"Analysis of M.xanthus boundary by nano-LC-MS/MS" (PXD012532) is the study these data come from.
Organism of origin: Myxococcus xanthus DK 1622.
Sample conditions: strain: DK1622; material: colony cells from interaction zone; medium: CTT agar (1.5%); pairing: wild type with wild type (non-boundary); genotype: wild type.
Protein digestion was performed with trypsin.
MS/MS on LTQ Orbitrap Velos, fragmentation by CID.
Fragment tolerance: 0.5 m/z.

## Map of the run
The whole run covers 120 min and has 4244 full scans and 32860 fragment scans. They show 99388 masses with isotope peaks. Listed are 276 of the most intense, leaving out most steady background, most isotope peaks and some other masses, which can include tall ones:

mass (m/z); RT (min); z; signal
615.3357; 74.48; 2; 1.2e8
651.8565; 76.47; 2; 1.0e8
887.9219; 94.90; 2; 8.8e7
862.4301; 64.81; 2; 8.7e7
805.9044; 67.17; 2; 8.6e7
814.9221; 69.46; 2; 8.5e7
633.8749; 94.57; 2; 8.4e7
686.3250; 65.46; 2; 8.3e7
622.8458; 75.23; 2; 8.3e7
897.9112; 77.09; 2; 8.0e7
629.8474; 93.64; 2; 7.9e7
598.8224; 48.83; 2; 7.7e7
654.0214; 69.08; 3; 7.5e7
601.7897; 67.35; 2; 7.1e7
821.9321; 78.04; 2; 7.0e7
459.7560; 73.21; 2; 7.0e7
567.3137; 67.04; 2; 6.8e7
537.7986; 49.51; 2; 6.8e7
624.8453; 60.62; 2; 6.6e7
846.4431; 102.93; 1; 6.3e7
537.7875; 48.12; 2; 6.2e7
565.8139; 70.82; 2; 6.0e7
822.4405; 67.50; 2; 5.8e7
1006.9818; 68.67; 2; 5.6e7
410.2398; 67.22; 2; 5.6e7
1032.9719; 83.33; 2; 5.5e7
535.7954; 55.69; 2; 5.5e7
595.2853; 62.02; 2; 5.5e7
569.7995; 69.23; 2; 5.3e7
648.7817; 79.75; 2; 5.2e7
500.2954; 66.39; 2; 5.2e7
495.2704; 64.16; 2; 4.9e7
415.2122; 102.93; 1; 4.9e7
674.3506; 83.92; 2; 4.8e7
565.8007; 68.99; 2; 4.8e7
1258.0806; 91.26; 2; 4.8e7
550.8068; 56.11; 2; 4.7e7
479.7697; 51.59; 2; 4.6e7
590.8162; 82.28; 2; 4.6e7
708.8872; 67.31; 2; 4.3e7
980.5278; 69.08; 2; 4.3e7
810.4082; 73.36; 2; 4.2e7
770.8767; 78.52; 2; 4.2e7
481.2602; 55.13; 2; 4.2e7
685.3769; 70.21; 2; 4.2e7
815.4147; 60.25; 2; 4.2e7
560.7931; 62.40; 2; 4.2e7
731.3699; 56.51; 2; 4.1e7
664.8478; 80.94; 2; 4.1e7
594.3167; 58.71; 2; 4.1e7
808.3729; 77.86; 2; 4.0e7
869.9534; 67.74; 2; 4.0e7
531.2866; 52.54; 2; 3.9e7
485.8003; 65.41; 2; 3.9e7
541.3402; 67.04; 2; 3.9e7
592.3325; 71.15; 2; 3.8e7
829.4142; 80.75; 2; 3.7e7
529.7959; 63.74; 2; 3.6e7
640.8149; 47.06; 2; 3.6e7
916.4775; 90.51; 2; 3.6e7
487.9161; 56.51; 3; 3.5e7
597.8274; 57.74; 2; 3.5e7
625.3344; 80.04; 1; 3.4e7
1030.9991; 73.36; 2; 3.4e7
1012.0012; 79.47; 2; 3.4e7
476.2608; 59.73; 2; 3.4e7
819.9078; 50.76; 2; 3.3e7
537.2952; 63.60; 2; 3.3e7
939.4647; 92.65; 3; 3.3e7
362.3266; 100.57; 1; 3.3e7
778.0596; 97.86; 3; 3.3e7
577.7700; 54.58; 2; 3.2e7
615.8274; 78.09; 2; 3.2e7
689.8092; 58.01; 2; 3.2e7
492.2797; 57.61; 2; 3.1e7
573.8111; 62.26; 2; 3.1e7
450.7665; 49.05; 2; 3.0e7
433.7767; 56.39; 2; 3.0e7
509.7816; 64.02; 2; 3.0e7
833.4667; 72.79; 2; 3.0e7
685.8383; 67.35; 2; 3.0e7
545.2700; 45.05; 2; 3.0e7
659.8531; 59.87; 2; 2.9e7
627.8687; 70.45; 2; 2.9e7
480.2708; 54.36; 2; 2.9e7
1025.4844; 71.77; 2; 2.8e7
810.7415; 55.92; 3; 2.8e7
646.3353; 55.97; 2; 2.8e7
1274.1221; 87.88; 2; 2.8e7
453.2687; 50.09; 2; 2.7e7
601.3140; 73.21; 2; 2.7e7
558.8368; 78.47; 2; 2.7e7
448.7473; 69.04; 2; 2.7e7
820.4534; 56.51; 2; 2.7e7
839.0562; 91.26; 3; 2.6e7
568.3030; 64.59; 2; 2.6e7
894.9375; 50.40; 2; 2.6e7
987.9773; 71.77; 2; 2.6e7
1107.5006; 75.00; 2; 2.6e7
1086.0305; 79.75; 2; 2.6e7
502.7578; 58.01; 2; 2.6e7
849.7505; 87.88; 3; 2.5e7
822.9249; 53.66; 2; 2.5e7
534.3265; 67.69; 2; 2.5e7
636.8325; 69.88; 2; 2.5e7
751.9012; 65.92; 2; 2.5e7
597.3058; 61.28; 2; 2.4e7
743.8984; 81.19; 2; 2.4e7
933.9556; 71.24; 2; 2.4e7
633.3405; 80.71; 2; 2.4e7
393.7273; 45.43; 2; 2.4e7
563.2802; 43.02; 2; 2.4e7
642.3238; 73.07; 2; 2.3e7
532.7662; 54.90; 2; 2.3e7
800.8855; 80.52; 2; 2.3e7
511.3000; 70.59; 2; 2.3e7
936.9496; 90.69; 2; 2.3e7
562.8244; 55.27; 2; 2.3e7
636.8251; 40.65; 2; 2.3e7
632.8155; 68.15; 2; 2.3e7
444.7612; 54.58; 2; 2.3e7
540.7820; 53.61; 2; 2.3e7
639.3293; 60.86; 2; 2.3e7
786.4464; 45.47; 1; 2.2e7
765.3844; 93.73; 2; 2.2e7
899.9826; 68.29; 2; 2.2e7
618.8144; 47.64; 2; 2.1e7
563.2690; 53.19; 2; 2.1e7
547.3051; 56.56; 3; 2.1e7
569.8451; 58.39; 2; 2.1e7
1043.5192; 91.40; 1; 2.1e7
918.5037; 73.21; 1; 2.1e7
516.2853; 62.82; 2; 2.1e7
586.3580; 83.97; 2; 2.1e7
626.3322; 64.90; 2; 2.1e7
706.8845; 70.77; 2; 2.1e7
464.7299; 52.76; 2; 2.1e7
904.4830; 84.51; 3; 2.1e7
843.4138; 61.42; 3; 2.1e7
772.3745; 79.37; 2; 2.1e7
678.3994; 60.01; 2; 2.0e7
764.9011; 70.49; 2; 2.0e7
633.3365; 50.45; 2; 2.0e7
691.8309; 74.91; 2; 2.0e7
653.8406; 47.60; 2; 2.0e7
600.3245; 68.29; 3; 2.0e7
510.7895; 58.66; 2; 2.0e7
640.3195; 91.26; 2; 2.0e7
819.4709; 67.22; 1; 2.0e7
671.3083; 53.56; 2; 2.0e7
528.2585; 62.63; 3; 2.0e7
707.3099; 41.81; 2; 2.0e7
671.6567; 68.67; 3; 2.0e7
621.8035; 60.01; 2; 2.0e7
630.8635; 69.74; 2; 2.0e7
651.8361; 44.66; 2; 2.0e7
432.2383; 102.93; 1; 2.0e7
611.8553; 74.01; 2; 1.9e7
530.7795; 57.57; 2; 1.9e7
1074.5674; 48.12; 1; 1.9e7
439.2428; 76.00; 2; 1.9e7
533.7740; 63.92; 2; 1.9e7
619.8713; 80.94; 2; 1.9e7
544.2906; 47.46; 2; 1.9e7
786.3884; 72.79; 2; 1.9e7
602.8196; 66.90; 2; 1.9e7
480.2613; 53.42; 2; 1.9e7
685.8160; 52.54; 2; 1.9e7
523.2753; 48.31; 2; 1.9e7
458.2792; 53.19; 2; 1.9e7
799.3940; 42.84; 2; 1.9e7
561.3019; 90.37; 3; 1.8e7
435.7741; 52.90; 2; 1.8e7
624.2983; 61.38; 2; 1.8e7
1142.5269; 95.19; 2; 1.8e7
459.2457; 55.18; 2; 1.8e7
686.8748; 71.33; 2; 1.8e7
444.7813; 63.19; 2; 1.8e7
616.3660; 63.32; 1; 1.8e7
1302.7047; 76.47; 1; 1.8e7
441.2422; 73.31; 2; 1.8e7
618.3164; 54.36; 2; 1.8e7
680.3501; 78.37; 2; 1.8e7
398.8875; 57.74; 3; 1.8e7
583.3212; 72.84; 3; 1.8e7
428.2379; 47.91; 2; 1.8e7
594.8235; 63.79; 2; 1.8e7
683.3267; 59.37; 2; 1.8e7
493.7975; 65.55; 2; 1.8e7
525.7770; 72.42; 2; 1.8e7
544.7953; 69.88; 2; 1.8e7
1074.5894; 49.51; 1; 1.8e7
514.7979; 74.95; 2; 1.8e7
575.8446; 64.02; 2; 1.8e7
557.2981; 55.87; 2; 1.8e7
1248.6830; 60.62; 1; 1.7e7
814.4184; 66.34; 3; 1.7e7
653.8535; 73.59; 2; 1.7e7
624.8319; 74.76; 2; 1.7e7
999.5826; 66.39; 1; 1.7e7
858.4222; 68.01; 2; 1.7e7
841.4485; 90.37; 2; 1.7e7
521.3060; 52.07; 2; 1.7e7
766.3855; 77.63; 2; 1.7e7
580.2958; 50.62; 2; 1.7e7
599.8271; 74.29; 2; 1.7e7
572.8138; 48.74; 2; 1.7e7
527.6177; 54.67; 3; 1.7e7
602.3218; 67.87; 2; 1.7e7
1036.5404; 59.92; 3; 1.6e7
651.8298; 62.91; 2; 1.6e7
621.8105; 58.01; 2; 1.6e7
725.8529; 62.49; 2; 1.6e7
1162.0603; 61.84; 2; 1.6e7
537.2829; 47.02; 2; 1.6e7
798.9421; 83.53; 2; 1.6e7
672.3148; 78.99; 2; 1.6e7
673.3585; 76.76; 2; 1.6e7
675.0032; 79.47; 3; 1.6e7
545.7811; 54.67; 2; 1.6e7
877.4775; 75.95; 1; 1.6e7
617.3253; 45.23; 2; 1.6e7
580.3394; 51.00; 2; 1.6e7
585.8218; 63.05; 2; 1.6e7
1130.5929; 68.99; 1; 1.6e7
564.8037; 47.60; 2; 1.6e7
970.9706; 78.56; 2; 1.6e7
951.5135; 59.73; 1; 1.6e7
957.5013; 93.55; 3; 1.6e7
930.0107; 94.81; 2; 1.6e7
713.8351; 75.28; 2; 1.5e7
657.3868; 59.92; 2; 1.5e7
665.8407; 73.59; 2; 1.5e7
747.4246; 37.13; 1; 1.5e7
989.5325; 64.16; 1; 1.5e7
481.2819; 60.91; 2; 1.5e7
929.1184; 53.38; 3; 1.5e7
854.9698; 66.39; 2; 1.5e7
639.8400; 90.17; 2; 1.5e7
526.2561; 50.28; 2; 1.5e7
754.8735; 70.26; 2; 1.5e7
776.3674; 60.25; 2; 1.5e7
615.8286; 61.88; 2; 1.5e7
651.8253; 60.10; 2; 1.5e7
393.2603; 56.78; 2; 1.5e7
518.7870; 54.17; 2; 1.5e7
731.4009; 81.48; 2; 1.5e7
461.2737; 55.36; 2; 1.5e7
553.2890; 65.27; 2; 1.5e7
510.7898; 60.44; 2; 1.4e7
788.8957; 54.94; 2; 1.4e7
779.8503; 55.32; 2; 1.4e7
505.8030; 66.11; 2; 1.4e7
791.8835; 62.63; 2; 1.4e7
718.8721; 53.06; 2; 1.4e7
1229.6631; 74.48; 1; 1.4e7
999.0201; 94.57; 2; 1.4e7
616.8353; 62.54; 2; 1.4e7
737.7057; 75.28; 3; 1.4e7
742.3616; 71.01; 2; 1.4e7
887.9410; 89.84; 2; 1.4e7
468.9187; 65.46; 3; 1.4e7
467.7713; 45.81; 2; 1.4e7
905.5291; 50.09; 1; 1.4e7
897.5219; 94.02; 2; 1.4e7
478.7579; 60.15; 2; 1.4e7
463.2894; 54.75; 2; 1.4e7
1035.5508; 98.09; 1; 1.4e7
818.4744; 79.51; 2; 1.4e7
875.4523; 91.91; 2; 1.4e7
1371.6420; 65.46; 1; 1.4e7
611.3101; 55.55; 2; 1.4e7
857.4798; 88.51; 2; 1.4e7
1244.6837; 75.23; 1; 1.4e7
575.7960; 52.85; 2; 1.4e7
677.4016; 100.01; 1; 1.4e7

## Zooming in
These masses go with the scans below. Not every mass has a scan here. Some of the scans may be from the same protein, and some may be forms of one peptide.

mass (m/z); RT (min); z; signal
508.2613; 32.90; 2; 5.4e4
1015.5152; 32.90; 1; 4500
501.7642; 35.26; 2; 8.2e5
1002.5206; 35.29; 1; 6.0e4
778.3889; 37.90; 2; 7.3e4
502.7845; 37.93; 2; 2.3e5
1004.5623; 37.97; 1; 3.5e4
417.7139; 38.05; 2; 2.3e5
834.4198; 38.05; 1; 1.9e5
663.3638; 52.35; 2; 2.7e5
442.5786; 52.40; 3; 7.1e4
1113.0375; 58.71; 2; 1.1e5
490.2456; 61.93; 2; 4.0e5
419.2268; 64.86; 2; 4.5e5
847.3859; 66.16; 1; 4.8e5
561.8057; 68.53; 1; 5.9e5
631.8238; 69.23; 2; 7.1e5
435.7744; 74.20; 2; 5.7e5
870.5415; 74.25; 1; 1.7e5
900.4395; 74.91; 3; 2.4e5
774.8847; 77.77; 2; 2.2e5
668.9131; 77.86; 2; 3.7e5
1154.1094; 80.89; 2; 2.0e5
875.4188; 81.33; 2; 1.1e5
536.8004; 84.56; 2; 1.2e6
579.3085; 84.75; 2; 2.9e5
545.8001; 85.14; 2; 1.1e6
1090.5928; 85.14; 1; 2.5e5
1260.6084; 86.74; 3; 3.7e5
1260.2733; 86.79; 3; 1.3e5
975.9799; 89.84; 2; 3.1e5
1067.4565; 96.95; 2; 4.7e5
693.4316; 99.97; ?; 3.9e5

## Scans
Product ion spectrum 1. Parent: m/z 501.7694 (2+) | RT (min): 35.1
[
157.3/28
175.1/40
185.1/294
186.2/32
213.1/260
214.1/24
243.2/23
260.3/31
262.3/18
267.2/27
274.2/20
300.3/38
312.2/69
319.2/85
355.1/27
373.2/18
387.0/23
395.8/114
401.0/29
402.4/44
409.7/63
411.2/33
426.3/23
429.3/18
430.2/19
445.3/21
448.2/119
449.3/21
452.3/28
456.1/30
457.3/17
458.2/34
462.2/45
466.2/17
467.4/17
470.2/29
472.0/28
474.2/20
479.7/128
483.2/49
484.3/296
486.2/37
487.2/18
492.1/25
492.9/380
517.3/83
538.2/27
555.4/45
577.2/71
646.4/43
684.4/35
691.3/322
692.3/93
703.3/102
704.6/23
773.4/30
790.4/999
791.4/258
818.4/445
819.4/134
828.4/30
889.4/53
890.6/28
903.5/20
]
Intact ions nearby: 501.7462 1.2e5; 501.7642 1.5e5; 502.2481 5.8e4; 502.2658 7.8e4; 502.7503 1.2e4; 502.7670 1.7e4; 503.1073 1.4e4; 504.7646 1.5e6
Sequences that fit:
1. VIVNEEGSR - probable
From: Chaperone protein DnaK (dnaK, Q1D7I0)
Matched peaks: 175.1 = y1, 185.1 = a2, 213.1 = b2, 312.2 = b3, 319.2 = y3, 395.8 = y7^2, 426.3 = b4, 430.2 = y4-H2O, 448.2 = y4, 449.3 = y4 isotope, 452.3 = y8^2, 492.9 = precursor-H2O^2, 538.2 = b5-NH3, 555.4 = b5, 577.2 = y5, 684.4 = b6, 691.3 = y6, 692.3 = y6 isotope, 773.4 = y7-NH3, 790.4 = y7, 791.4 = y7 isotope, 828.4 = b8, 903.5 = y8

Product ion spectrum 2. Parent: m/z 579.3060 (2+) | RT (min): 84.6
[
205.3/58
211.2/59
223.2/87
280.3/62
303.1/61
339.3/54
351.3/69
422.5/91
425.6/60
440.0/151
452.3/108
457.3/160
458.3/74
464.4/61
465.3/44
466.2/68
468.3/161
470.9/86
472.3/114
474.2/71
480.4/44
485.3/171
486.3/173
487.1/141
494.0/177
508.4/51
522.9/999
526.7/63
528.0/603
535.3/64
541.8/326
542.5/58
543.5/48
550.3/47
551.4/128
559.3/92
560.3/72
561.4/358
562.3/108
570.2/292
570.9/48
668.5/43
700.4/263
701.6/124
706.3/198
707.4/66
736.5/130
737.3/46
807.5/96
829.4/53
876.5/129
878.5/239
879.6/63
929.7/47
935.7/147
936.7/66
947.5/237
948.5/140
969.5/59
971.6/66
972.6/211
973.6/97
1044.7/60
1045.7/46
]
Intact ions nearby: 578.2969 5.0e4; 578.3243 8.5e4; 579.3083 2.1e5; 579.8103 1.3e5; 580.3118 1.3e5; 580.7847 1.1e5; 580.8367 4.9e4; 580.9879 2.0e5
Sequences that fit:
1. LPAGLFHAAGFG - confident
From: Outer membrane protein assembly factor BamA (MXAN_4728, Q1D383)
Matched peaks: 211.2 = b2, 223.2 = y2, 339.3 = b4, 351.3 = y4, 440.0 = b9^2, 452.3 = b5, 468.3 = b10^2, 474.2 = y10^2, 522.9 = y11^2, 541.8 = b11^2, 559.3 = y6, 570.2 = precursor-H2O^2, 706.3 = y7, 707.4 = y7 isotope, 736.5 = b7, 737.3 = b7 isotope, 807.5 = b8, 876.5 = y9, 878.5 = b9, 879.6 = b9 isotope, 947.5 = y10, 948.5 = y10 isotope, 1044.7 = y11, 1045.7 = y11 isotope

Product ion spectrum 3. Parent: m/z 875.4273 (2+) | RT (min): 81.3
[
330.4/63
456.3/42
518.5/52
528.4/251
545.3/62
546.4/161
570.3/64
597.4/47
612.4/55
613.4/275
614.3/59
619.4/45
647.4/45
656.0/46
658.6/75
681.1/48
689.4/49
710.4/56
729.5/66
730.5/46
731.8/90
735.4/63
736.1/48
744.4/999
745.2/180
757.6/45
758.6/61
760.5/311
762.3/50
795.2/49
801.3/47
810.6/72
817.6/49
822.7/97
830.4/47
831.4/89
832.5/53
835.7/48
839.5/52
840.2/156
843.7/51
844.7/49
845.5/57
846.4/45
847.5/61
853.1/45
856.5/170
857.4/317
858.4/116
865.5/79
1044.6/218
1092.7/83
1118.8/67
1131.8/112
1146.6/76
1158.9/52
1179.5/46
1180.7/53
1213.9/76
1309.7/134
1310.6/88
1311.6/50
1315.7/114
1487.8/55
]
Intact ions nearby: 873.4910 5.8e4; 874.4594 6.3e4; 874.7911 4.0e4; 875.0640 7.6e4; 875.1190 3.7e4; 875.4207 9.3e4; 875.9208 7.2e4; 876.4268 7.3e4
Sequences that fit:
1. MMPQMSGTEVLEQIR - likely
From: DNA-binding response regulator (MXAN_5592, Q1D0U2), if the peptide is right
Matched peaks: 528.4 = y4-NH3, 545.3 = y4, 619.4 = b5, 658.6 = y5, 689.4 = b6-NH3, 744.4 = y13^2, 757.6 = y6, 847.5 = b8-NH3, 1044.6 = y9, 1092.7 = b10, 1131.8 = y10

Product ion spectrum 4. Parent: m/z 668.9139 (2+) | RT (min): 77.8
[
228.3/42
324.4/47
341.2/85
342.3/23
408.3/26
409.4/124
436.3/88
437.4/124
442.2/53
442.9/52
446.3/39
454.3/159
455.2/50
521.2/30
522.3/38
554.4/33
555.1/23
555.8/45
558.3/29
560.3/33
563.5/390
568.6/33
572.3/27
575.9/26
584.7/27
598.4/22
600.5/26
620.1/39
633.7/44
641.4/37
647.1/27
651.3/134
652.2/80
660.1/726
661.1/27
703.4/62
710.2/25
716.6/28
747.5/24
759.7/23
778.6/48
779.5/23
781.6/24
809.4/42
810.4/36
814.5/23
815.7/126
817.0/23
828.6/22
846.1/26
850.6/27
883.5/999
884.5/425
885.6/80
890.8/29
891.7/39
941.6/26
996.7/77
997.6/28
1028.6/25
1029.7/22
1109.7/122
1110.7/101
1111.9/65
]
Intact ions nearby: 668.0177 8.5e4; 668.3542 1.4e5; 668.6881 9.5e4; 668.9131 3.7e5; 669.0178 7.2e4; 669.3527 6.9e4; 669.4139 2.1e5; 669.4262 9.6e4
Sequences that fit:
1. QVLIPAGGVLLEK - probable
From: Cyclic nucleotide-binding domain protein (MXAN_4084, Q1D511)
Matched peaks: 228.3 = b2, 341.2 = b3, 436.3 = b4-H2O, 437.4 = b4-NH3, 454.3 = b4, 455.2 = b4 isotope, 641.4 = y6-NH3, 660.1 = precursor-H2O^2, 883.5 = y9, 884.5 = y9 isotope, 996.7 = y10, 997.6 = y10 isotope, 1109.7 = y11, 1110.7 = y11 isotope

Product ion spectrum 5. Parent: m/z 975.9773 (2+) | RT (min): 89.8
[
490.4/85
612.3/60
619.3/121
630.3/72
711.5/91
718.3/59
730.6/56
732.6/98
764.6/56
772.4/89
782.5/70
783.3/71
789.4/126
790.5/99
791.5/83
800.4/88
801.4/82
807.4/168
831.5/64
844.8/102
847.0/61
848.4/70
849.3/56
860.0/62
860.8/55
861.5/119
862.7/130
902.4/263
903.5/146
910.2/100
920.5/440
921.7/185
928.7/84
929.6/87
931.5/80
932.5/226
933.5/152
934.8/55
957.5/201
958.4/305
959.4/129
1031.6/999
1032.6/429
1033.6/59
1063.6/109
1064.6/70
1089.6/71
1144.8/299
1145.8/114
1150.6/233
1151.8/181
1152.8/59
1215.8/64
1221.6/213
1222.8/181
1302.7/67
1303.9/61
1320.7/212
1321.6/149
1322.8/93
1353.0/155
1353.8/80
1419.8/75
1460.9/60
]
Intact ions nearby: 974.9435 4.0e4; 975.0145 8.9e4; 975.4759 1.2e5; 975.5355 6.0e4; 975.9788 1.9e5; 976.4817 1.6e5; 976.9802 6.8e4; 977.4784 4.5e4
Sequences that fit:
1. DFDVATSALPQEVQGAFR - probable
2. TATEQVVASMAEIEDVTR selected as M+1 - unlikely
More than one sequence is compatible with the scan.
From: tRNA nucleotidyltransferase/poly(A) polymerase family protein (MXAN_3498, Q1D6N1)
Matched peaks for the first candidate: 718.3 = b7-H2O, 789.4 = b8-H2O, 807.4 = b8, 902.4 = b9-H2O, 903.5 = b9-H2O isotope, 920.5 = b9, 921.7 = b9 isotope, 1031.6 = y9, 1032.6 = y9 isotope, 1215.8 = y11, 1302.7 = y12, 1303.9 = y12 isotope

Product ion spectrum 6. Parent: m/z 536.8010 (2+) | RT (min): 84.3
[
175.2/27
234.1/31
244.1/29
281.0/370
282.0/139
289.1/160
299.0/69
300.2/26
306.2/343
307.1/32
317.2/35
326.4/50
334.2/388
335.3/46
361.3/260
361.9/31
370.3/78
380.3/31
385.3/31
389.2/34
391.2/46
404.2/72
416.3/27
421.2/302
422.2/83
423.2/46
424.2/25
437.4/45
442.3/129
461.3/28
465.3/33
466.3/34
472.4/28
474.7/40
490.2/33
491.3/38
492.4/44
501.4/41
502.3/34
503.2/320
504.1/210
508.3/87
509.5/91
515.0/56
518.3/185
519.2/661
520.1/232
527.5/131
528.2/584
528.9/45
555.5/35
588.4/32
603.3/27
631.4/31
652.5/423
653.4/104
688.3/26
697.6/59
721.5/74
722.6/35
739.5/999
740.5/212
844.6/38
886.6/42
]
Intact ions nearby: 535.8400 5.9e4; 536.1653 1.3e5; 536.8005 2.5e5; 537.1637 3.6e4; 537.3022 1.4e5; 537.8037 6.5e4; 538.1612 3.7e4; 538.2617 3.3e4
Sequences that fit:
1. WFSPIGPLR - confident
From: Outer membrane protein assembly factor BamA (MXAN_4728, Q1D383)
Matched peaks: 175.2 = y1, 306.2 = a2, 334.2 = b2, 361.3 = y7-H2O^2, 370.3 = y7^2, 385.3 = y3, 421.2 = b3, 422.2 = b3 isotope, 442.3 = y4, 490.2 = a4, 518.3 = b4, 528.2 = precursor-H2O^2, 555.5 = y5, 603.3 = a5, 631.4 = b5, 652.5 = y6, 653.4 = y6 isotope, 688.3 = b6, 721.5 = y7-H2O, 739.5 = y7, 740.5 = y7 isotope, 886.6 = y8

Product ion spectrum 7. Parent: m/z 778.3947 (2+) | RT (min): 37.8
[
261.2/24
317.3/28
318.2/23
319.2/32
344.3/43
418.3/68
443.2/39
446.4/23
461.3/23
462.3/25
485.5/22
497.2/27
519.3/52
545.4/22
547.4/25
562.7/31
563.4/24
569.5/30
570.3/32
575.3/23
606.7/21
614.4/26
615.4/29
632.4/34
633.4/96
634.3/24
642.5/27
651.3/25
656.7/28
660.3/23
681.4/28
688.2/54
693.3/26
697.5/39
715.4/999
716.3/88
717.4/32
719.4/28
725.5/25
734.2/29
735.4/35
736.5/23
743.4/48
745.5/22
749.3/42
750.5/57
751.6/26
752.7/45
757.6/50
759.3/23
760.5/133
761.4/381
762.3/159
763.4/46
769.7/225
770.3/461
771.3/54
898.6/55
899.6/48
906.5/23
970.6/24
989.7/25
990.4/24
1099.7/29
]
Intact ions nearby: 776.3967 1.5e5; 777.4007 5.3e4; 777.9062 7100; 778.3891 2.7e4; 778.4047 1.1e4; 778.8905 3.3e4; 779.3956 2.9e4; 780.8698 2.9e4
Sequences that fit:
1. QSELEAHQAGVASTK - probable
From: PilN (pilN, Q306N5)
Matched peaks: 545.4 = y6-NH3, 570.3 = b5-NH3, 615.4 = y7-H2O, 633.4 = y7, 634.3 = y7 isotope, 743.4 = y8-H2O, 761.4 = y8, 762.3 = y8 isotope, 769.7 = precursor-H2O^2, 770.3 = precursor-NH3^2, 898.6 = y9, 906.5 = b8-NH3

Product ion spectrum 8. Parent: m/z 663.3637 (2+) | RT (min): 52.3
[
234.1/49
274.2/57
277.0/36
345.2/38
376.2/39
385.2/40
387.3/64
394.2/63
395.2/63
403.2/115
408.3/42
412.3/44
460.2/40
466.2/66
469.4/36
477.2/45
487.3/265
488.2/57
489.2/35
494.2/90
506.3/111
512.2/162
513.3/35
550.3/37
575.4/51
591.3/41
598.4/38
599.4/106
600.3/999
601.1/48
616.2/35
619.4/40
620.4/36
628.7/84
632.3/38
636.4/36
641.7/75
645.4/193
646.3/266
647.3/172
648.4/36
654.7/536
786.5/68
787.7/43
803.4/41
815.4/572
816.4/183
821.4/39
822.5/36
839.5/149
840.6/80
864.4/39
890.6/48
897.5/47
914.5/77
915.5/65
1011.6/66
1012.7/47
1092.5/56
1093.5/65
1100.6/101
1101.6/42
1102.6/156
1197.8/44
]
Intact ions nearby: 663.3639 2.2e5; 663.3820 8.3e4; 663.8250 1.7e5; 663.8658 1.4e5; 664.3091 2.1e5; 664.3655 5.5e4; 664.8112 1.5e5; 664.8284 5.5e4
Sequences that fit:
1. KPWQGIEPGVSK - confident
From: Uncharacterized protein (MXAN_3022, Q1D7Z2)
Matched peaks: 234.1 = y2, 394.2 = b3-H2O, 395.2 = b3-NH3, 412.3 = b3, 469.4 = y5-H2O, 487.3 = y5, 488.2 = y5 isotope, 512.2 = a4, 598.4 = y6-H2O, 599.4 = y11^2 or y6-NH3, 654.7 = precursor-H2O^2, 786.5 = y8, 821.4 = b7-H2O, 839.5 = b7, 840.6 = b7 isotope, 897.5 = y9-NH3, 914.5 = y9, 1092.5 = b10, 1100.6 = y10, 1101.6 = y10 isotope

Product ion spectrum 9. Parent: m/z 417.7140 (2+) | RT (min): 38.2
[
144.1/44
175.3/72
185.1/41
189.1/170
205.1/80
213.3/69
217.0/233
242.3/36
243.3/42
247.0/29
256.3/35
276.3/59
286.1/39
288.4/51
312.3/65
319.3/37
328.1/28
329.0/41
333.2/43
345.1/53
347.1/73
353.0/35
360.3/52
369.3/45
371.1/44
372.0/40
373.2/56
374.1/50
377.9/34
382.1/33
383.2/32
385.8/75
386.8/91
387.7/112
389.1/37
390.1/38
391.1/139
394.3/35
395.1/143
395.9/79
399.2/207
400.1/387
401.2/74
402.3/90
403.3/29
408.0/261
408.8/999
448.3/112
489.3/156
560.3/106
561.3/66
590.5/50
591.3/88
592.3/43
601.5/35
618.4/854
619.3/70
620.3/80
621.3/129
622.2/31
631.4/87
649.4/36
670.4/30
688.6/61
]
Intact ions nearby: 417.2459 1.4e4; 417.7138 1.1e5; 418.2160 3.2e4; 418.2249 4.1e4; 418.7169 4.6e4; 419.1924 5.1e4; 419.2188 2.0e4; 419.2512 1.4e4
Sequences that fit:
1. DTGLDVSK - confident
From: Chaperone protein DnaK (dnaK, Q1D7I0)
Matched peaks: 189.1 = a2, 217.0 = b2, 333.2 = y3, 408.8 = precursor-H2O^2, 448.3 = y4, 618.4 = y6, 619.3 = y6 isotope, 670.4 = b7-H2O

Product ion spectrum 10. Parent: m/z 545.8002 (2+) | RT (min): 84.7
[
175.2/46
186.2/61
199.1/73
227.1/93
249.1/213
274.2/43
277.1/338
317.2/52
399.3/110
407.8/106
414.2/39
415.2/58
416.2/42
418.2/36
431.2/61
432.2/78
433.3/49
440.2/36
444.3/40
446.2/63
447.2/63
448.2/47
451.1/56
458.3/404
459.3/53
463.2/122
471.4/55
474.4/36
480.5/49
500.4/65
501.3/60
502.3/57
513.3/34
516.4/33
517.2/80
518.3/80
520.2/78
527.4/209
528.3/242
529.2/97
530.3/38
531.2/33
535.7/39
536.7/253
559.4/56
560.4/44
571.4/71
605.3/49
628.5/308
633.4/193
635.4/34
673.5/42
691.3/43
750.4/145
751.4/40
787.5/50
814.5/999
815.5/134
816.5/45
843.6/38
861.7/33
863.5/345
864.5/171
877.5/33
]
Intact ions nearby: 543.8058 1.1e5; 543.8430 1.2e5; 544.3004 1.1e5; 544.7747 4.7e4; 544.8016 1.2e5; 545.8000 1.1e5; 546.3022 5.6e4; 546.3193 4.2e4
Sequences that fit:
1. FEWGIPLTK - confident
From: Outer membrane protein assembly factor BamA (MXAN_4728, Q1D383)
Matched peaks: 249.1 = a2, 277.1 = b2, 407.8 = y7^2, 458.3 = y4, 459.3 = y4 isotope, 463.2 = b3, 520.2 = b4, 536.7 = precursor-H2O^2, 571.4 = y5, 605.3 = a5, 628.5 = y6, 633.4 = b5, 814.5 = y7, 815.5 = y7 isotope

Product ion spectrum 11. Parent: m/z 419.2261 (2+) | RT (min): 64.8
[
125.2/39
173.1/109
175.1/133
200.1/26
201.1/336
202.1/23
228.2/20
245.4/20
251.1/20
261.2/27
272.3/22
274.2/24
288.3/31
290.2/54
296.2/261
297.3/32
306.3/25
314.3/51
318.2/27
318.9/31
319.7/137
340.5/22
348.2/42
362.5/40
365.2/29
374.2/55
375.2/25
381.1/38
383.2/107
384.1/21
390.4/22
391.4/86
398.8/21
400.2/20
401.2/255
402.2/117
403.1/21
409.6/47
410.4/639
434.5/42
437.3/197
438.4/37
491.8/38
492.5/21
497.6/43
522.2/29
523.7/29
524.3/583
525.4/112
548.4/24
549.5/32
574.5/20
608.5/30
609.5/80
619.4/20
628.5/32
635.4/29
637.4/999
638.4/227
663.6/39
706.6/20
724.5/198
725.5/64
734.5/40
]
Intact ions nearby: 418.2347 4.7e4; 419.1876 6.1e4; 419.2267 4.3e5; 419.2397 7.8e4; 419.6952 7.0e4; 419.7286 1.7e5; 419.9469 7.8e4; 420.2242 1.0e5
Sequences that fit:
1. LSLSFDR - confident
From: Outer membrane protein assembly factor BamA (MXAN_4728, Q1D383)
Matched peaks: 173.1 = a2, 175.1 = y1, 201.1 = b2, 290.2 = y2, 296.2 = b3-H2O, 314.3 = b3, 383.2 = b4-H2O, 384.1 = b4-H2O isotope, 401.2 = b4, 410.4 = precursor-H2O^2, 437.3 = y3, 438.4 = y3 isotope, 524.3 = y4, 525.4 = y4 isotope, 548.4 = b5, 619.4 = y5-H2O, 635.4 = a6, 637.4 = y5, 638.4 = y5 isotope, 724.5 = y6, 725.5 = y6 isotope

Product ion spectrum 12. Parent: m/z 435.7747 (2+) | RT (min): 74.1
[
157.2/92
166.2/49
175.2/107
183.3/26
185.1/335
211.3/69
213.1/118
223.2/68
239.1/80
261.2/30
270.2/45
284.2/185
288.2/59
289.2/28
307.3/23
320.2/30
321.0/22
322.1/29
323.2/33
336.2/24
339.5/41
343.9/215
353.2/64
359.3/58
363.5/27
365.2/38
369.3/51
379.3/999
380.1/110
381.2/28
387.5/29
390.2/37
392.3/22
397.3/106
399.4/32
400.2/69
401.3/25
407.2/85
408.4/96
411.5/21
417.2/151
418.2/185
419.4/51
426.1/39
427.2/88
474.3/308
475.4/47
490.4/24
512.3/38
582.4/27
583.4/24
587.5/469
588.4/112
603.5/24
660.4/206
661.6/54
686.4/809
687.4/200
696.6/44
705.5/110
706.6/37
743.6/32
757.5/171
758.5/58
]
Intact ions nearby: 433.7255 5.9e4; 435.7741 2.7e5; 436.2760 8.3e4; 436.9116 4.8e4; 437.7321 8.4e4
Sequences that fit:
1. LAVLDALR - confident
From: PilN (pilN, Q306N5)
Matched peaks: 157.2 = a2 or y1-H2O, 175.2 = y1, 185.1 = b2, 270.2 = y2-H2O, 284.2 = b3, 288.2 = y2, 343.9 = y6^2, 359.3 = y3, 379.3 = y7^2 or b4-H2O, 397.3 = b4, 474.3 = y4, 475.4 = y4 isotope, 512.3 = b5, 587.5 = y5, 588.4 = y5 isotope, 686.4 = y6, 687.4 = y6 isotope, 757.5 = y7, 758.5 = y7 isotope

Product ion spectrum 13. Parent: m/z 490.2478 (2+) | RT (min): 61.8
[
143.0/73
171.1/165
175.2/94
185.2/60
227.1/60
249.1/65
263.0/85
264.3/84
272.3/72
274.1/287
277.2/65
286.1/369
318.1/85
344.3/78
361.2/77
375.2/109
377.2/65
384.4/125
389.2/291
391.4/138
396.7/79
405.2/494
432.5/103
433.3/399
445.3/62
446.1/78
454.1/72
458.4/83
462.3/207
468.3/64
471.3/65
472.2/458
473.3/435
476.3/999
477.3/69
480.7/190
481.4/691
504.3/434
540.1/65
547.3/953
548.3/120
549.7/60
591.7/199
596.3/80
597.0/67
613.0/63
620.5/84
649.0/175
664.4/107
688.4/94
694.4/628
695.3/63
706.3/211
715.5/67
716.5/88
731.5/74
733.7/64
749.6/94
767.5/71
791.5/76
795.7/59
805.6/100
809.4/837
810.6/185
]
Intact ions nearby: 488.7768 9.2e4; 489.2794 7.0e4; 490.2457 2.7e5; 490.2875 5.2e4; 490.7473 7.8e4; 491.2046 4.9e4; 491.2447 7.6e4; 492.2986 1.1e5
Sequences that fit:
1. GLDFASDVR - confident
From: Oxidoreductase, zinc-binding dehydrogenase family (MXAN_4266, Q1D4I2)
Matched peaks: 171.1 = b2, 175.2 = y1, 274.1 = y2 or y5^2, 286.1 = b3, 389.2 = y3, 405.2 = y7^2, 433.3 = b4, 476.3 = y4, 477.3 = y4 isotope, 481.4 = precursor-H2O^2, 504.3 = b5, 547.3 = y5, 548.3 = y5 isotope, 688.4 = b7-H2O, 694.4 = y6, 695.3 = y6 isotope, 706.3 = b7, 809.4 = y7, 810.6 = y7 isotope

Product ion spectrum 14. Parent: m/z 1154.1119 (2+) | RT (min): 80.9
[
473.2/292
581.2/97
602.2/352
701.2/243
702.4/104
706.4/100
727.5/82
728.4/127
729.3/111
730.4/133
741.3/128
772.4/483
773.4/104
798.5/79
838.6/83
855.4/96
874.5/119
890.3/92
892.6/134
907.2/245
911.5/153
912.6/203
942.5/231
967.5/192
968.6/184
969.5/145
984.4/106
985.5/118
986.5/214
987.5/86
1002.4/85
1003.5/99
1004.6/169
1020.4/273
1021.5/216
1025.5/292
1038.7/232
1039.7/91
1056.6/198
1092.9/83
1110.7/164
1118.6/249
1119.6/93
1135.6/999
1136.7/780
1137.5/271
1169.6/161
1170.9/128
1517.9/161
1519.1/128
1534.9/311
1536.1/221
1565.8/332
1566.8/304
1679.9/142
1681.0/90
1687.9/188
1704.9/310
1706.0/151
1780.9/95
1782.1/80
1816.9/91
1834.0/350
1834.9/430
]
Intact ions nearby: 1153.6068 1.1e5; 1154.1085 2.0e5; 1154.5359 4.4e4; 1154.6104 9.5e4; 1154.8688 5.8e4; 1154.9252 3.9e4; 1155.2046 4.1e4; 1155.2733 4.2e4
Sequences that fit:
1. AVAGQVTNPEAVLNGIAVEPGSGR selected as M+1 - confident
From: Glutaminyl-peptide cyclotransferase family protein (MXAN_0936, Q1DDS6)
Matched peaks: 473.2 = y5, 602.2 = y6, 701.2 = y7, 702.4 = y7 isotope, 741.3 = b8, 772.4 = y8, 773.4 = y8 isotope, 838.6 = b9, 942.5 = y10, 967.5 = b10, 1004.6 = y20^2, 1056.6 = y11, 1169.6 = y12, 1517.9 = b16-NH3, 1519.1 = b16-NH3 isotope, 1534.9 = b16, 1565.8 = y16, 1566.8 = y16 isotope, 1679.9 = y17, 1681.0 = y17 isotope, 1687.9 = b18-NH3, 1704.9 = b18, 1706.0 = b18 isotope, 1780.9 = y18, 1782.1 = y18 isotope, 1816.9 = b19-NH3, 1834.0 = b19, 1834.9 = b19 isotope

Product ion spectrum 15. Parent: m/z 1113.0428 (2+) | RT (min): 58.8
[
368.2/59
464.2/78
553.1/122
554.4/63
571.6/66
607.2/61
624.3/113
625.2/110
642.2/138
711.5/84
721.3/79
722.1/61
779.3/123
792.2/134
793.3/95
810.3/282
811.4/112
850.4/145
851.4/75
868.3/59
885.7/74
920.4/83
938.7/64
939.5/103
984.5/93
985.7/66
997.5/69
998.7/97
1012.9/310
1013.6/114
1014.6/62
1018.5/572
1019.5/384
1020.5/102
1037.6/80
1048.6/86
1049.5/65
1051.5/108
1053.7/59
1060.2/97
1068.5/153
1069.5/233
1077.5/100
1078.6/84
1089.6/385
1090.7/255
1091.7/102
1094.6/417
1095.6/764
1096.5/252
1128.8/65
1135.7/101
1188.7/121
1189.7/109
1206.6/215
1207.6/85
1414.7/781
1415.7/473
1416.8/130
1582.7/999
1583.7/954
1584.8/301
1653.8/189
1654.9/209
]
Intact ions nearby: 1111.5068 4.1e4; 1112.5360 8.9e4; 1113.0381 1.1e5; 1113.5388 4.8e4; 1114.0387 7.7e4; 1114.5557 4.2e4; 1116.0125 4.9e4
Sequences that fit:
1. AEGQGQAPAPEVAPAASVEMTGR selected as M+1 - probable
Matched peaks: 368.2 = b4-H2O, 464.2 = y4, 553.1 = b6-H2O, 554.4 = b6-NH3, 624.3 = b7-H2O, 642.2 = b7, 721.3 = b8-H2O, 779.3 = y7, 792.2 = b9-H2O, 810.3 = b9, 811.4 = b9 isotope, 850.4 = y8, 851.4 = y8 isotope, 1012.9 = y21^2, 1018.5 = y10, 1019.5 = y10 isotope, 1077.5 = y22^2, 1089.6 = y11, 1090.7 = y11 isotope, 1188.7 = y12, 1189.7 = y12 isotope, 1206.6 = b13, 1207.6 = b13 isotope, 1414.7 = y14, 1415.7 = y14 isotope, 1582.7 = y16, 1583.7 = y16 isotope, 1653.8 = y17, 1654.9 = y17 isotope

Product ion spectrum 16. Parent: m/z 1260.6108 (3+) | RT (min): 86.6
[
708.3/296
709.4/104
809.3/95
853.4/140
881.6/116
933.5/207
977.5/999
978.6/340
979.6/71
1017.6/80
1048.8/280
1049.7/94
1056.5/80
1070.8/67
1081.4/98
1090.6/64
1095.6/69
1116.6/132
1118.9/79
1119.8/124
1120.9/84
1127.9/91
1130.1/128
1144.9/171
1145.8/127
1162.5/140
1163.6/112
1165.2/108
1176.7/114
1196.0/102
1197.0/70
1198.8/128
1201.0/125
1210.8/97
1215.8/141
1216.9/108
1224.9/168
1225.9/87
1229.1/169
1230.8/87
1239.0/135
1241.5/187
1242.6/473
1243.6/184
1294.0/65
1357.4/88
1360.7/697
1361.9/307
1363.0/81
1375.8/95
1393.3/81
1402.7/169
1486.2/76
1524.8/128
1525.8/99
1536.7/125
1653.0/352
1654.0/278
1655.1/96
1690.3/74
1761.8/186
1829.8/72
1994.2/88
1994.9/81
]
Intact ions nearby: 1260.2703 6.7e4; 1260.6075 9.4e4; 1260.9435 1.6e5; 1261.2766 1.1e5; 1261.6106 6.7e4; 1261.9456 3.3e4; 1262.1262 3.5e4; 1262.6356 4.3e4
Sequences that fit:
1. IDVFPGPIIDKETVENSYGPSC(cam)PSGAAPATPC(cam)YLR selected as M+1 - possible
2. IDVFPGPIIDKETVEN(deam)SYGPSC(cam)PSGAAPATPC(cam)YLR - unlikely
Deamidation and a 13C precursor both add about 1 Da.
From: Uncharacterized protein (MXAN_3022, Q1D7Z2), if the peptide is right
Matched peaks for the first candidate: 708.3 = y5, 709.4 = y5 isotope, 809.3 = y6, 881.6 = y17^2, 977.5 = y8, 978.6 = y8 isotope, 1118.9 = y21-H2O^2, 1127.9 = y21^2, 1130.1 = b21^2, 1176.7 = y11, 1360.7 = y13, 1361.9 = y13 isotope, 1486.2 = b29^2, 1524.8 = b14, 1525.8 = b14 isotope, 1536.7 = b30^2, 1653.0 = y31^2, 1761.8 = y17

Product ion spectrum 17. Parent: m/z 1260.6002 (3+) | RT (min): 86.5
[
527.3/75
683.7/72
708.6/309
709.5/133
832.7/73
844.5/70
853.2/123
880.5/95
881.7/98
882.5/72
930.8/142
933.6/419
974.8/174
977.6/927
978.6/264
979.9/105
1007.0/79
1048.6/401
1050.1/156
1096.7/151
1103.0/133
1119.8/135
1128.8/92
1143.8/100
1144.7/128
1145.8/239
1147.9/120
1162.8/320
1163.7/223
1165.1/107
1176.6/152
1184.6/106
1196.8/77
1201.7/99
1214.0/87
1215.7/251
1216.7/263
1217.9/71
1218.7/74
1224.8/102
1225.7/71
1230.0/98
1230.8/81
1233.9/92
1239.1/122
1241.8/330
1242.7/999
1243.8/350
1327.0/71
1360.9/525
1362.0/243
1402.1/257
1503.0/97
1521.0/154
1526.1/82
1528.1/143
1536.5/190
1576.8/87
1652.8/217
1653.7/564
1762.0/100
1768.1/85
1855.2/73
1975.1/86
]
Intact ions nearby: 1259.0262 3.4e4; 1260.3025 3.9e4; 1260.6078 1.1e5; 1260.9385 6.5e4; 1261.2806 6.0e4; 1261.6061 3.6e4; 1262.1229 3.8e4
Sequences that fit:
1. IDVFPGPIIDKETVEN(deam)SYGPSC(cam)PSGAAPATPC(cam)YLR - unlikely
2. IDVFPGPIIDKETVENSYGPSC(cam)PSGAAPATPC(cam)YLR selected as M+1 - unlikely
Deamidation and a 13C precursor both add about 1 Da.
From: Uncharacterized protein (MXAN_3022, Q1D7Z2), if the peptide is right
Matched peaks for the first candidate: 708.6 = y5, 709.5 = y5 isotope, 853.2 = y16^2, 880.5 = y7, 881.7 = y17^2, 977.6 = y8, 978.6 = y8 isotope, 1048.6 = y9, 1103.0 = y31^3, 1119.8 = y10 or y21-H2O^2, 1128.8 = y21^2, 1176.6 = y11, 1201.7 = b22-H2O^2, 1360.9 = y13, 1362.0 = y13 isotope, 1402.1 = b27^2, 1521.0 = y14, 1528.1 = y28^2 or b30-H2O^2, 1653.7 = y31^2 or b15, 1762.0 = y17

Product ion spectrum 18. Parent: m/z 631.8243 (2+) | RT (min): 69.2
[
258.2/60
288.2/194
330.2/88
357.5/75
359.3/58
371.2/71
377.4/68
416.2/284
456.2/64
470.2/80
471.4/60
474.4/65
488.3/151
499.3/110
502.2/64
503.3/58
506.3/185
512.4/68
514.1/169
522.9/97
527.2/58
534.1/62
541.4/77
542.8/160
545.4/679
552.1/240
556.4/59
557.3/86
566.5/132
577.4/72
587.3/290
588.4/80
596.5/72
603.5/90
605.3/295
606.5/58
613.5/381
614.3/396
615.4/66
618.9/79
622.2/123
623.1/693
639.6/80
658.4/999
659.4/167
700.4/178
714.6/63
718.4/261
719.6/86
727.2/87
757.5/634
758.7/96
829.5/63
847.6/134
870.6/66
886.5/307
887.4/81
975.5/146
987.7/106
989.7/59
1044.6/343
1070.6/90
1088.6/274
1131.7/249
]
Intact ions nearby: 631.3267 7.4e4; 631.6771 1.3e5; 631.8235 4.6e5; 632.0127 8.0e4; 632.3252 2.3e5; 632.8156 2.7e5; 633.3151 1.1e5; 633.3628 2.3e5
Sequences that fit:
1. MSGTEVLEQIR - confident
From: DNA-binding response regulator (MXAN_5592, Q1D0U2)
Matched peaks: 258.2 = b3-H2O, 288.2 = y2, 359.3 = b4-H2O, 416.2 = y3, 488.3 = b5-H2O, 506.3 = b5, 522.9 = y9^2, 545.4 = y4, 566.5 = y10^2, 577.4 = a6, 587.3 = b6-H2O, 588.4 = b6-H2O isotope, 605.3 = b6, 606.5 = b6 isotope, 623.1 = precursor-H2O^2, 658.4 = y5, 659.4 = y5 isotope, 700.4 = b7-H2O, 718.4 = b7, 757.5 = y6, 758.7 = y6 isotope, 829.5 = b8-H2O, 886.5 = y7, 887.4 = y7 isotope, 975.5 = b9, 987.7 = y8, 1044.6 = y9, 1070.6 = b10-H2O, 1088.6 = b10, 1131.7 = y10

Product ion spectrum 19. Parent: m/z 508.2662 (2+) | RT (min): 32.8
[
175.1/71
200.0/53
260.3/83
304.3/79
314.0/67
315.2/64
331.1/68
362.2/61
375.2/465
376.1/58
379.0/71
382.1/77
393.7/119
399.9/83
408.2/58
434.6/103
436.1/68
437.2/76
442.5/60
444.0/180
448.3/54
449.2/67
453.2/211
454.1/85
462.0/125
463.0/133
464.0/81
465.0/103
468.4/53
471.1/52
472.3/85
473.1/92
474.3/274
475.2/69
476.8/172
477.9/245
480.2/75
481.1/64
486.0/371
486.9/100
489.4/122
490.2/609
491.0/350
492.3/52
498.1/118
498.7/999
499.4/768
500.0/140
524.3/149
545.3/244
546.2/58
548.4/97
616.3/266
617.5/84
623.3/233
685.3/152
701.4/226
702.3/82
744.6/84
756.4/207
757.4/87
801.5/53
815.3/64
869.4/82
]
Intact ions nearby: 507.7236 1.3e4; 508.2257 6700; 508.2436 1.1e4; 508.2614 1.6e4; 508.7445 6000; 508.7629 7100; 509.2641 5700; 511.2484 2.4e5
Sequences that fit:
1. EAAQAAVAER - probable
From: Cyclic nucleotide-binding domain protein (MXAN_4084, Q1D511)
Matched peaks: 175.1 = y1, 304.3 = y2, 375.2 = y3, 376.1 = y3 isotope, 382.1 = b4-H2O, 444.0 = y9^2, 453.2 = b5-H2O, 454.1 = b5-H2O isotope, 471.1 = b5, 474.3 = y4, 475.2 = y4 isotope, 499.4 = precursor-H2O^2, 524.3 = b6-H2O, 545.3 = y5, 546.2 = y5 isotope, 616.3 = y6, 617.5 = y6 isotope, 623.3 = b7-H2O, 744.6 = y7, 815.3 = y8, 869.4 = y9-NH3

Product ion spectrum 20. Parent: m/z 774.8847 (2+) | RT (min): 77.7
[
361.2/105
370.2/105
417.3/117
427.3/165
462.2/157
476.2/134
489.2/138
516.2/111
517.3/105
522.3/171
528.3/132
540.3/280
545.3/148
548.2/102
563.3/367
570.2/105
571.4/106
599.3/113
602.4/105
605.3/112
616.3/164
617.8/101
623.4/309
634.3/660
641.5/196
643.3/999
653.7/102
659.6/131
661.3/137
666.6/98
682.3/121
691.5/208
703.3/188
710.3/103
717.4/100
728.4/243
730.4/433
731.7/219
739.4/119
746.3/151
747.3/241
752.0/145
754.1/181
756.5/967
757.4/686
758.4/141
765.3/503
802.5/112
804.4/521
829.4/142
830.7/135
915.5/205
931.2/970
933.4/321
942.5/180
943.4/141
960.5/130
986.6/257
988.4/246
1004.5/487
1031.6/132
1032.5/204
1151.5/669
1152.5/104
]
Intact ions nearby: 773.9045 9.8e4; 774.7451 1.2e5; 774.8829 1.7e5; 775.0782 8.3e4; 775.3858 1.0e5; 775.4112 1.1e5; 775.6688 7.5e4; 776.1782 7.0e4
Sequences that fit:
1. LGNIFAEGLASDGER - confident
From: Glutaminyl-peptide cyclotransferase family protein (MXAN_0936, Q1DDS6)
Matched peaks: 361.2 = y3, 370.2 = a4, 476.2 = y4, 528.3 = b5-NH3, 545.3 = b5, 563.3 = y5, 599.3 = b6-NH3, 616.3 = b6 or y6-H2O, 634.3 = y6, 728.4 = b7-NH3, 730.4 = y7-NH3, 747.3 = y7, 802.5 = b8, 804.4 = y8, 915.5 = b9, 933.4 = y9, 986.6 = b10, 1004.5 = y10, 1151.5 = y11, 1152.5 = y11 isotope

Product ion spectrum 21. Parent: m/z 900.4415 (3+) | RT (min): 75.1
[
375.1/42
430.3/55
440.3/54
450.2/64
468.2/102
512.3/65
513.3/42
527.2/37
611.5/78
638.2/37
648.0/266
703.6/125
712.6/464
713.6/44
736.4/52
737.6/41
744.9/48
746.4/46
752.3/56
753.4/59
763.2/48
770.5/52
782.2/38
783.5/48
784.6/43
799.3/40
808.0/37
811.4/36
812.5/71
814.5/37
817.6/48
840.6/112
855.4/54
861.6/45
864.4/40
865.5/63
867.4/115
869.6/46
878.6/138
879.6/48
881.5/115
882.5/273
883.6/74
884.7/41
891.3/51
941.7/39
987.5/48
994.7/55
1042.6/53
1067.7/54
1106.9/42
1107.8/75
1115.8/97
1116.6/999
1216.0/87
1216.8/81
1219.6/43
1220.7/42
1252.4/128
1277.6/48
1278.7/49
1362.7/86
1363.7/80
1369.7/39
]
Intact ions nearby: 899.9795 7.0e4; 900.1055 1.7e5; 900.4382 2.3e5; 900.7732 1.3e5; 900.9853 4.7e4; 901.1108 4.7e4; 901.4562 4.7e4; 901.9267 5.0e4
Sequences that fit:
1. VPASLPWNEAATVC(cam)C(cam)TTGTAVHTVR selected as M+1 - likely
2. VPASLPWN(deam)EAATVC(cam)C(cam)TTGTAVHTVR - unlikely
Deamidation and a 13C precursor both add about 1 Da.
From: Oxidoreductase, zinc-binding dehydrogenase family (MXAN_4266, Q1D4I2), if the peptide is right
Matched peaks for the first candidate: 468.2 = b5, 512.3 = y4, 611.5 = y5, 783.5 = y7, 817.6 = y15^2, 840.6 = y8, 865.5 = b8, 867.4 = y24^3, 941.7 = y9, 994.7 = b9, 1042.6 = y10, 1067.7 = y19^2, 1115.8 = y20^2, 1216.0 = y22^2, 1362.7 = y12, 1363.7 = y12 isotope

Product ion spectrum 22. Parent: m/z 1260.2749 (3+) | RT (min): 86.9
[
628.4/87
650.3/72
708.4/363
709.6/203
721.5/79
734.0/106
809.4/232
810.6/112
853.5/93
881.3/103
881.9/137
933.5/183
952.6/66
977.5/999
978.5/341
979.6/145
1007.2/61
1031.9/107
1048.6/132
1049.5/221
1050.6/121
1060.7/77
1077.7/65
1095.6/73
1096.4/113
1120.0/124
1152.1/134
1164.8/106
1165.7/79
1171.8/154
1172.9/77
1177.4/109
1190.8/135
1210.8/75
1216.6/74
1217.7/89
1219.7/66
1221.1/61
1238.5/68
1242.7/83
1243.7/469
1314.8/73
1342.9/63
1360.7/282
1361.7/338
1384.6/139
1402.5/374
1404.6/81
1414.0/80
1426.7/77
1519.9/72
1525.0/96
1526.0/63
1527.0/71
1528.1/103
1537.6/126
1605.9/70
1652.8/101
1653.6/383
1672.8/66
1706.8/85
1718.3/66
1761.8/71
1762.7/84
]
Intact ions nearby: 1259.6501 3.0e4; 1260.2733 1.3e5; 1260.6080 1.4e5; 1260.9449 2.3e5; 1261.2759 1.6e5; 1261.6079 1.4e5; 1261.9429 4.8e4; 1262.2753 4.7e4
Sequences that fit:
1. IDVFPGPIIDKETVENSYGPSC(cam)PSGAAPATPC(cam)YLR - probable
From: Uncharacterized protein (MXAN_3022, Q1D7Z2)
Matched peaks: 708.4 = y5, 809.4 = y6, 810.6 = y6 isotope, 881.9 = y17^2, 952.6 = b9, 977.5 = y8, 978.5 = y8 isotope, 1048.6 = y9, 1049.5 = b10-H2O, 1050.6 = b10-H2O isotope, 1077.7 = b20-H2O^2, 1177.4 = y22^2, 1360.7 = y13, 1414.0 = y26^2, 1525.0 = b14, 1526.0 = b14 isotope, 1652.8 = y31^2, 1761.8 = y17, 1762.7 = y17 isotope

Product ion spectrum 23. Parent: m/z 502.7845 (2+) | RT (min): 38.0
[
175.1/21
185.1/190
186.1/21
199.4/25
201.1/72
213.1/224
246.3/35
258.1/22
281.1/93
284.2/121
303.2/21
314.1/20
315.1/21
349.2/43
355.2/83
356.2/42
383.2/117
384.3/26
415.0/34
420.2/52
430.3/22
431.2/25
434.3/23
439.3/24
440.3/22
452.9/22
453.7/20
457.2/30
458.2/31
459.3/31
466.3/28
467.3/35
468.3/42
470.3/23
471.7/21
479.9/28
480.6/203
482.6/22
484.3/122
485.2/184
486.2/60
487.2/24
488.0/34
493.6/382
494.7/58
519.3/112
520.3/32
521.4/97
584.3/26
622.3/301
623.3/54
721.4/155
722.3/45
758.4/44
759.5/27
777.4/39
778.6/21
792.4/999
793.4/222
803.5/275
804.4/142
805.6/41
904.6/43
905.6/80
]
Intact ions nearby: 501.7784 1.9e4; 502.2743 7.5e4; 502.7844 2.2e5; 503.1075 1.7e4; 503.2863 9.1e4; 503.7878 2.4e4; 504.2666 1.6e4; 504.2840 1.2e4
Sequences that fit:
1. VIAVTSSEAK - confident
From: Oxidoreductase, zinc-binding dehydrogenase family (MXAN_4266, Q1D4I2)
Matched peaks: 185.1 = a2, 213.1 = b2, 284.2 = b3, 355.2 = a4, 383.2 = b4, 384.3 = b4 isotope, 434.3 = y4, 466.3 = b5-H2O, 484.3 = b5, 493.6 = precursor-H2O^2, 521.4 = y5, 622.3 = y6, 623.3 = y6 isotope, 721.4 = y7, 722.3 = y7 isotope, 792.4 = y8, 793.4 = y8 isotope, 905.6 = y9

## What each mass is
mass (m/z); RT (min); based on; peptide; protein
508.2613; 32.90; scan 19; EAAQAAVAER; Cyclic nucleotide-binding domain protein (Q1D511)
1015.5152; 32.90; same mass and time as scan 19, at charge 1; EAAQAAVAER; Cyclic nucleotide-binding domain protein (Q1D511)
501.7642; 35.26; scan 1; VIVNEEGSR; dnaK
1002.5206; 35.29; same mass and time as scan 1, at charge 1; VIVNEEGSR; dnaK
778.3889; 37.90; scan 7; QSELEAHQAGVASTK; pilN
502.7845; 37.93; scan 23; VIAVTSSEAK; Oxidoreductase, zinc-binding dehydrogenase family (Q1D4I2)
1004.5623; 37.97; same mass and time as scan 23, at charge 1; VIAVTSSEAK; Oxidoreductase, zinc-binding dehydrogenase family (Q1D4I2)
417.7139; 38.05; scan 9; DTGLDVSK; dnaK
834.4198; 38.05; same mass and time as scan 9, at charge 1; DTGLDVSK; dnaK
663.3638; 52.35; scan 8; KPWQGIEPGVSK; Uncharacterized protein (Q1D7Z2)
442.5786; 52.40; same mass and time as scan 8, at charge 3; KPWQGIEPGVSK; Uncharacterized protein (Q1D7Z2)
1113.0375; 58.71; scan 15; AEGQGQAPAPEVAPAASVEMTGR selected as M+1; -
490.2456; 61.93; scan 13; GLDFASDVR; Oxidoreductase, zinc-binding dehydrogenase family (Q1D4I2)
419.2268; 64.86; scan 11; LSLSFDR; Outer membrane protein assembly factor BamA (Q1D383)
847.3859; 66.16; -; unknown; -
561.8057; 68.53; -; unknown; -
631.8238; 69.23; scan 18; MSGTEVLEQIR; DNA-binding response regulator (Q1D0U2)
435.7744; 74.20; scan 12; LAVLDALR; pilN
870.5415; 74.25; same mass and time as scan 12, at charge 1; LAVLDALR; pilN
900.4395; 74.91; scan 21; VPASLPWNEAATVC(cam)C(cam)TTGTAVHTVR selected as M+1 (uncertain); Oxidoreductase, zinc-binding dehydrogenase family (Q1D4I2), if the peptide is right
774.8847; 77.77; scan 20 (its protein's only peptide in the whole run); LGNIFAEGLASDGER; Glutaminyl-peptide cyclotransferase family protein (Q1DDS6) (rests on one peptide)
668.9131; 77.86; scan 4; QVLIPAGGVLLEK; Cyclic nucleotide-binding domain protein (Q1D511)
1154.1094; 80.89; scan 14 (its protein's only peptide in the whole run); AVAGQVTNPEAVLNGIAVEPGSGR selected as M+1; Glutaminyl-peptide cyclotransferase family protein (Q1DDS6) (rests on one peptide)
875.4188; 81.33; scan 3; MMPQMSGTEVLEQIR (uncertain); DNA-binding response regulator (Q1D0U2), if the peptide is right
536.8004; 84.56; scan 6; WFSPIGPLR; Outer membrane protein assembly factor BamA (Q1D383)
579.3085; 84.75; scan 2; LPAGLFHAAGFG; Outer membrane protein assembly factor BamA (Q1D383)
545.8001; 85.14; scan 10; FEWGIPLTK; Outer membrane protein assembly factor BamA (Q1D383)
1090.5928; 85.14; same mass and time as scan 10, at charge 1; FEWGIPLTK; Outer membrane protein assembly factor BamA (Q1D383)
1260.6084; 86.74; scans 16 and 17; IDVFPGPIIDKETVENSYGPSC(cam)PSGAAPATPC(cam)YLR selected as M+1 (uncertain); Uncharacterized protein (Q1D7Z2), if the peptide is right
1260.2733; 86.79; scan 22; IDVFPGPIIDKETVENSYGPSC(cam)PSGAAPATPC(cam)YLR; Uncharacterized protein (Q1D7Z2)
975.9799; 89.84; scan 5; DFDVATSALPQEVQGAFR; tRNA nucleotidyltransferase/poly(A) polymerase family protein (Q1D6N1)
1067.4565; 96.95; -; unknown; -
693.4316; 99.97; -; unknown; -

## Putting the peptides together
- Scans 1 and 9: 2 peptides of Chaperone protein DnaK (dnaK, Q1D7I0). These scans cover residues 26-34 and 240-247 of its 636 residues.
- Scans 2, 6, 10 and 11: 4 peptides of Outer membrane protein assembly factor BamA (MXAN_4728, Q1D383). These scans cover residues 534-540, 698-709 and 712-729 of its 746 residues.
- Scans 4 and 19: 2 peptides of Cyclic nucleotide-binding domain protein (MXAN_4084, Q1D511). These scans cover residues 53-62 and 285-297 of its 396 residues.
- Scans 7 and 12: 2 peptides of PilN (pilN, Q306N5). These scans cover residues 45-59 and 86-93 of its 225 residues.
- Scans 8 and 22: 2 peptides of Uncharacterized protein (MXAN_3022, Q1D7Z2). These scans cover residues 33-44 and 95-129 of its 169 residues. Scans 16 and 17 may belong here too.
- Scans 13 and 23: 2 peptides of Oxidoreductase, zinc-binding dehydrogenase family (MXAN_4266, Q1D4I2). These scans cover residues 194-203 and 220-228 of its 345 residues. Scan 21 may belong here too.
- Scans 14 and 20: 2 peptides of Glutaminyl-peptide cyclotransferase family protein (MXAN_0936, Q1DDS6). These scans cover residues 91-105 and 223-246 of its 266 residues.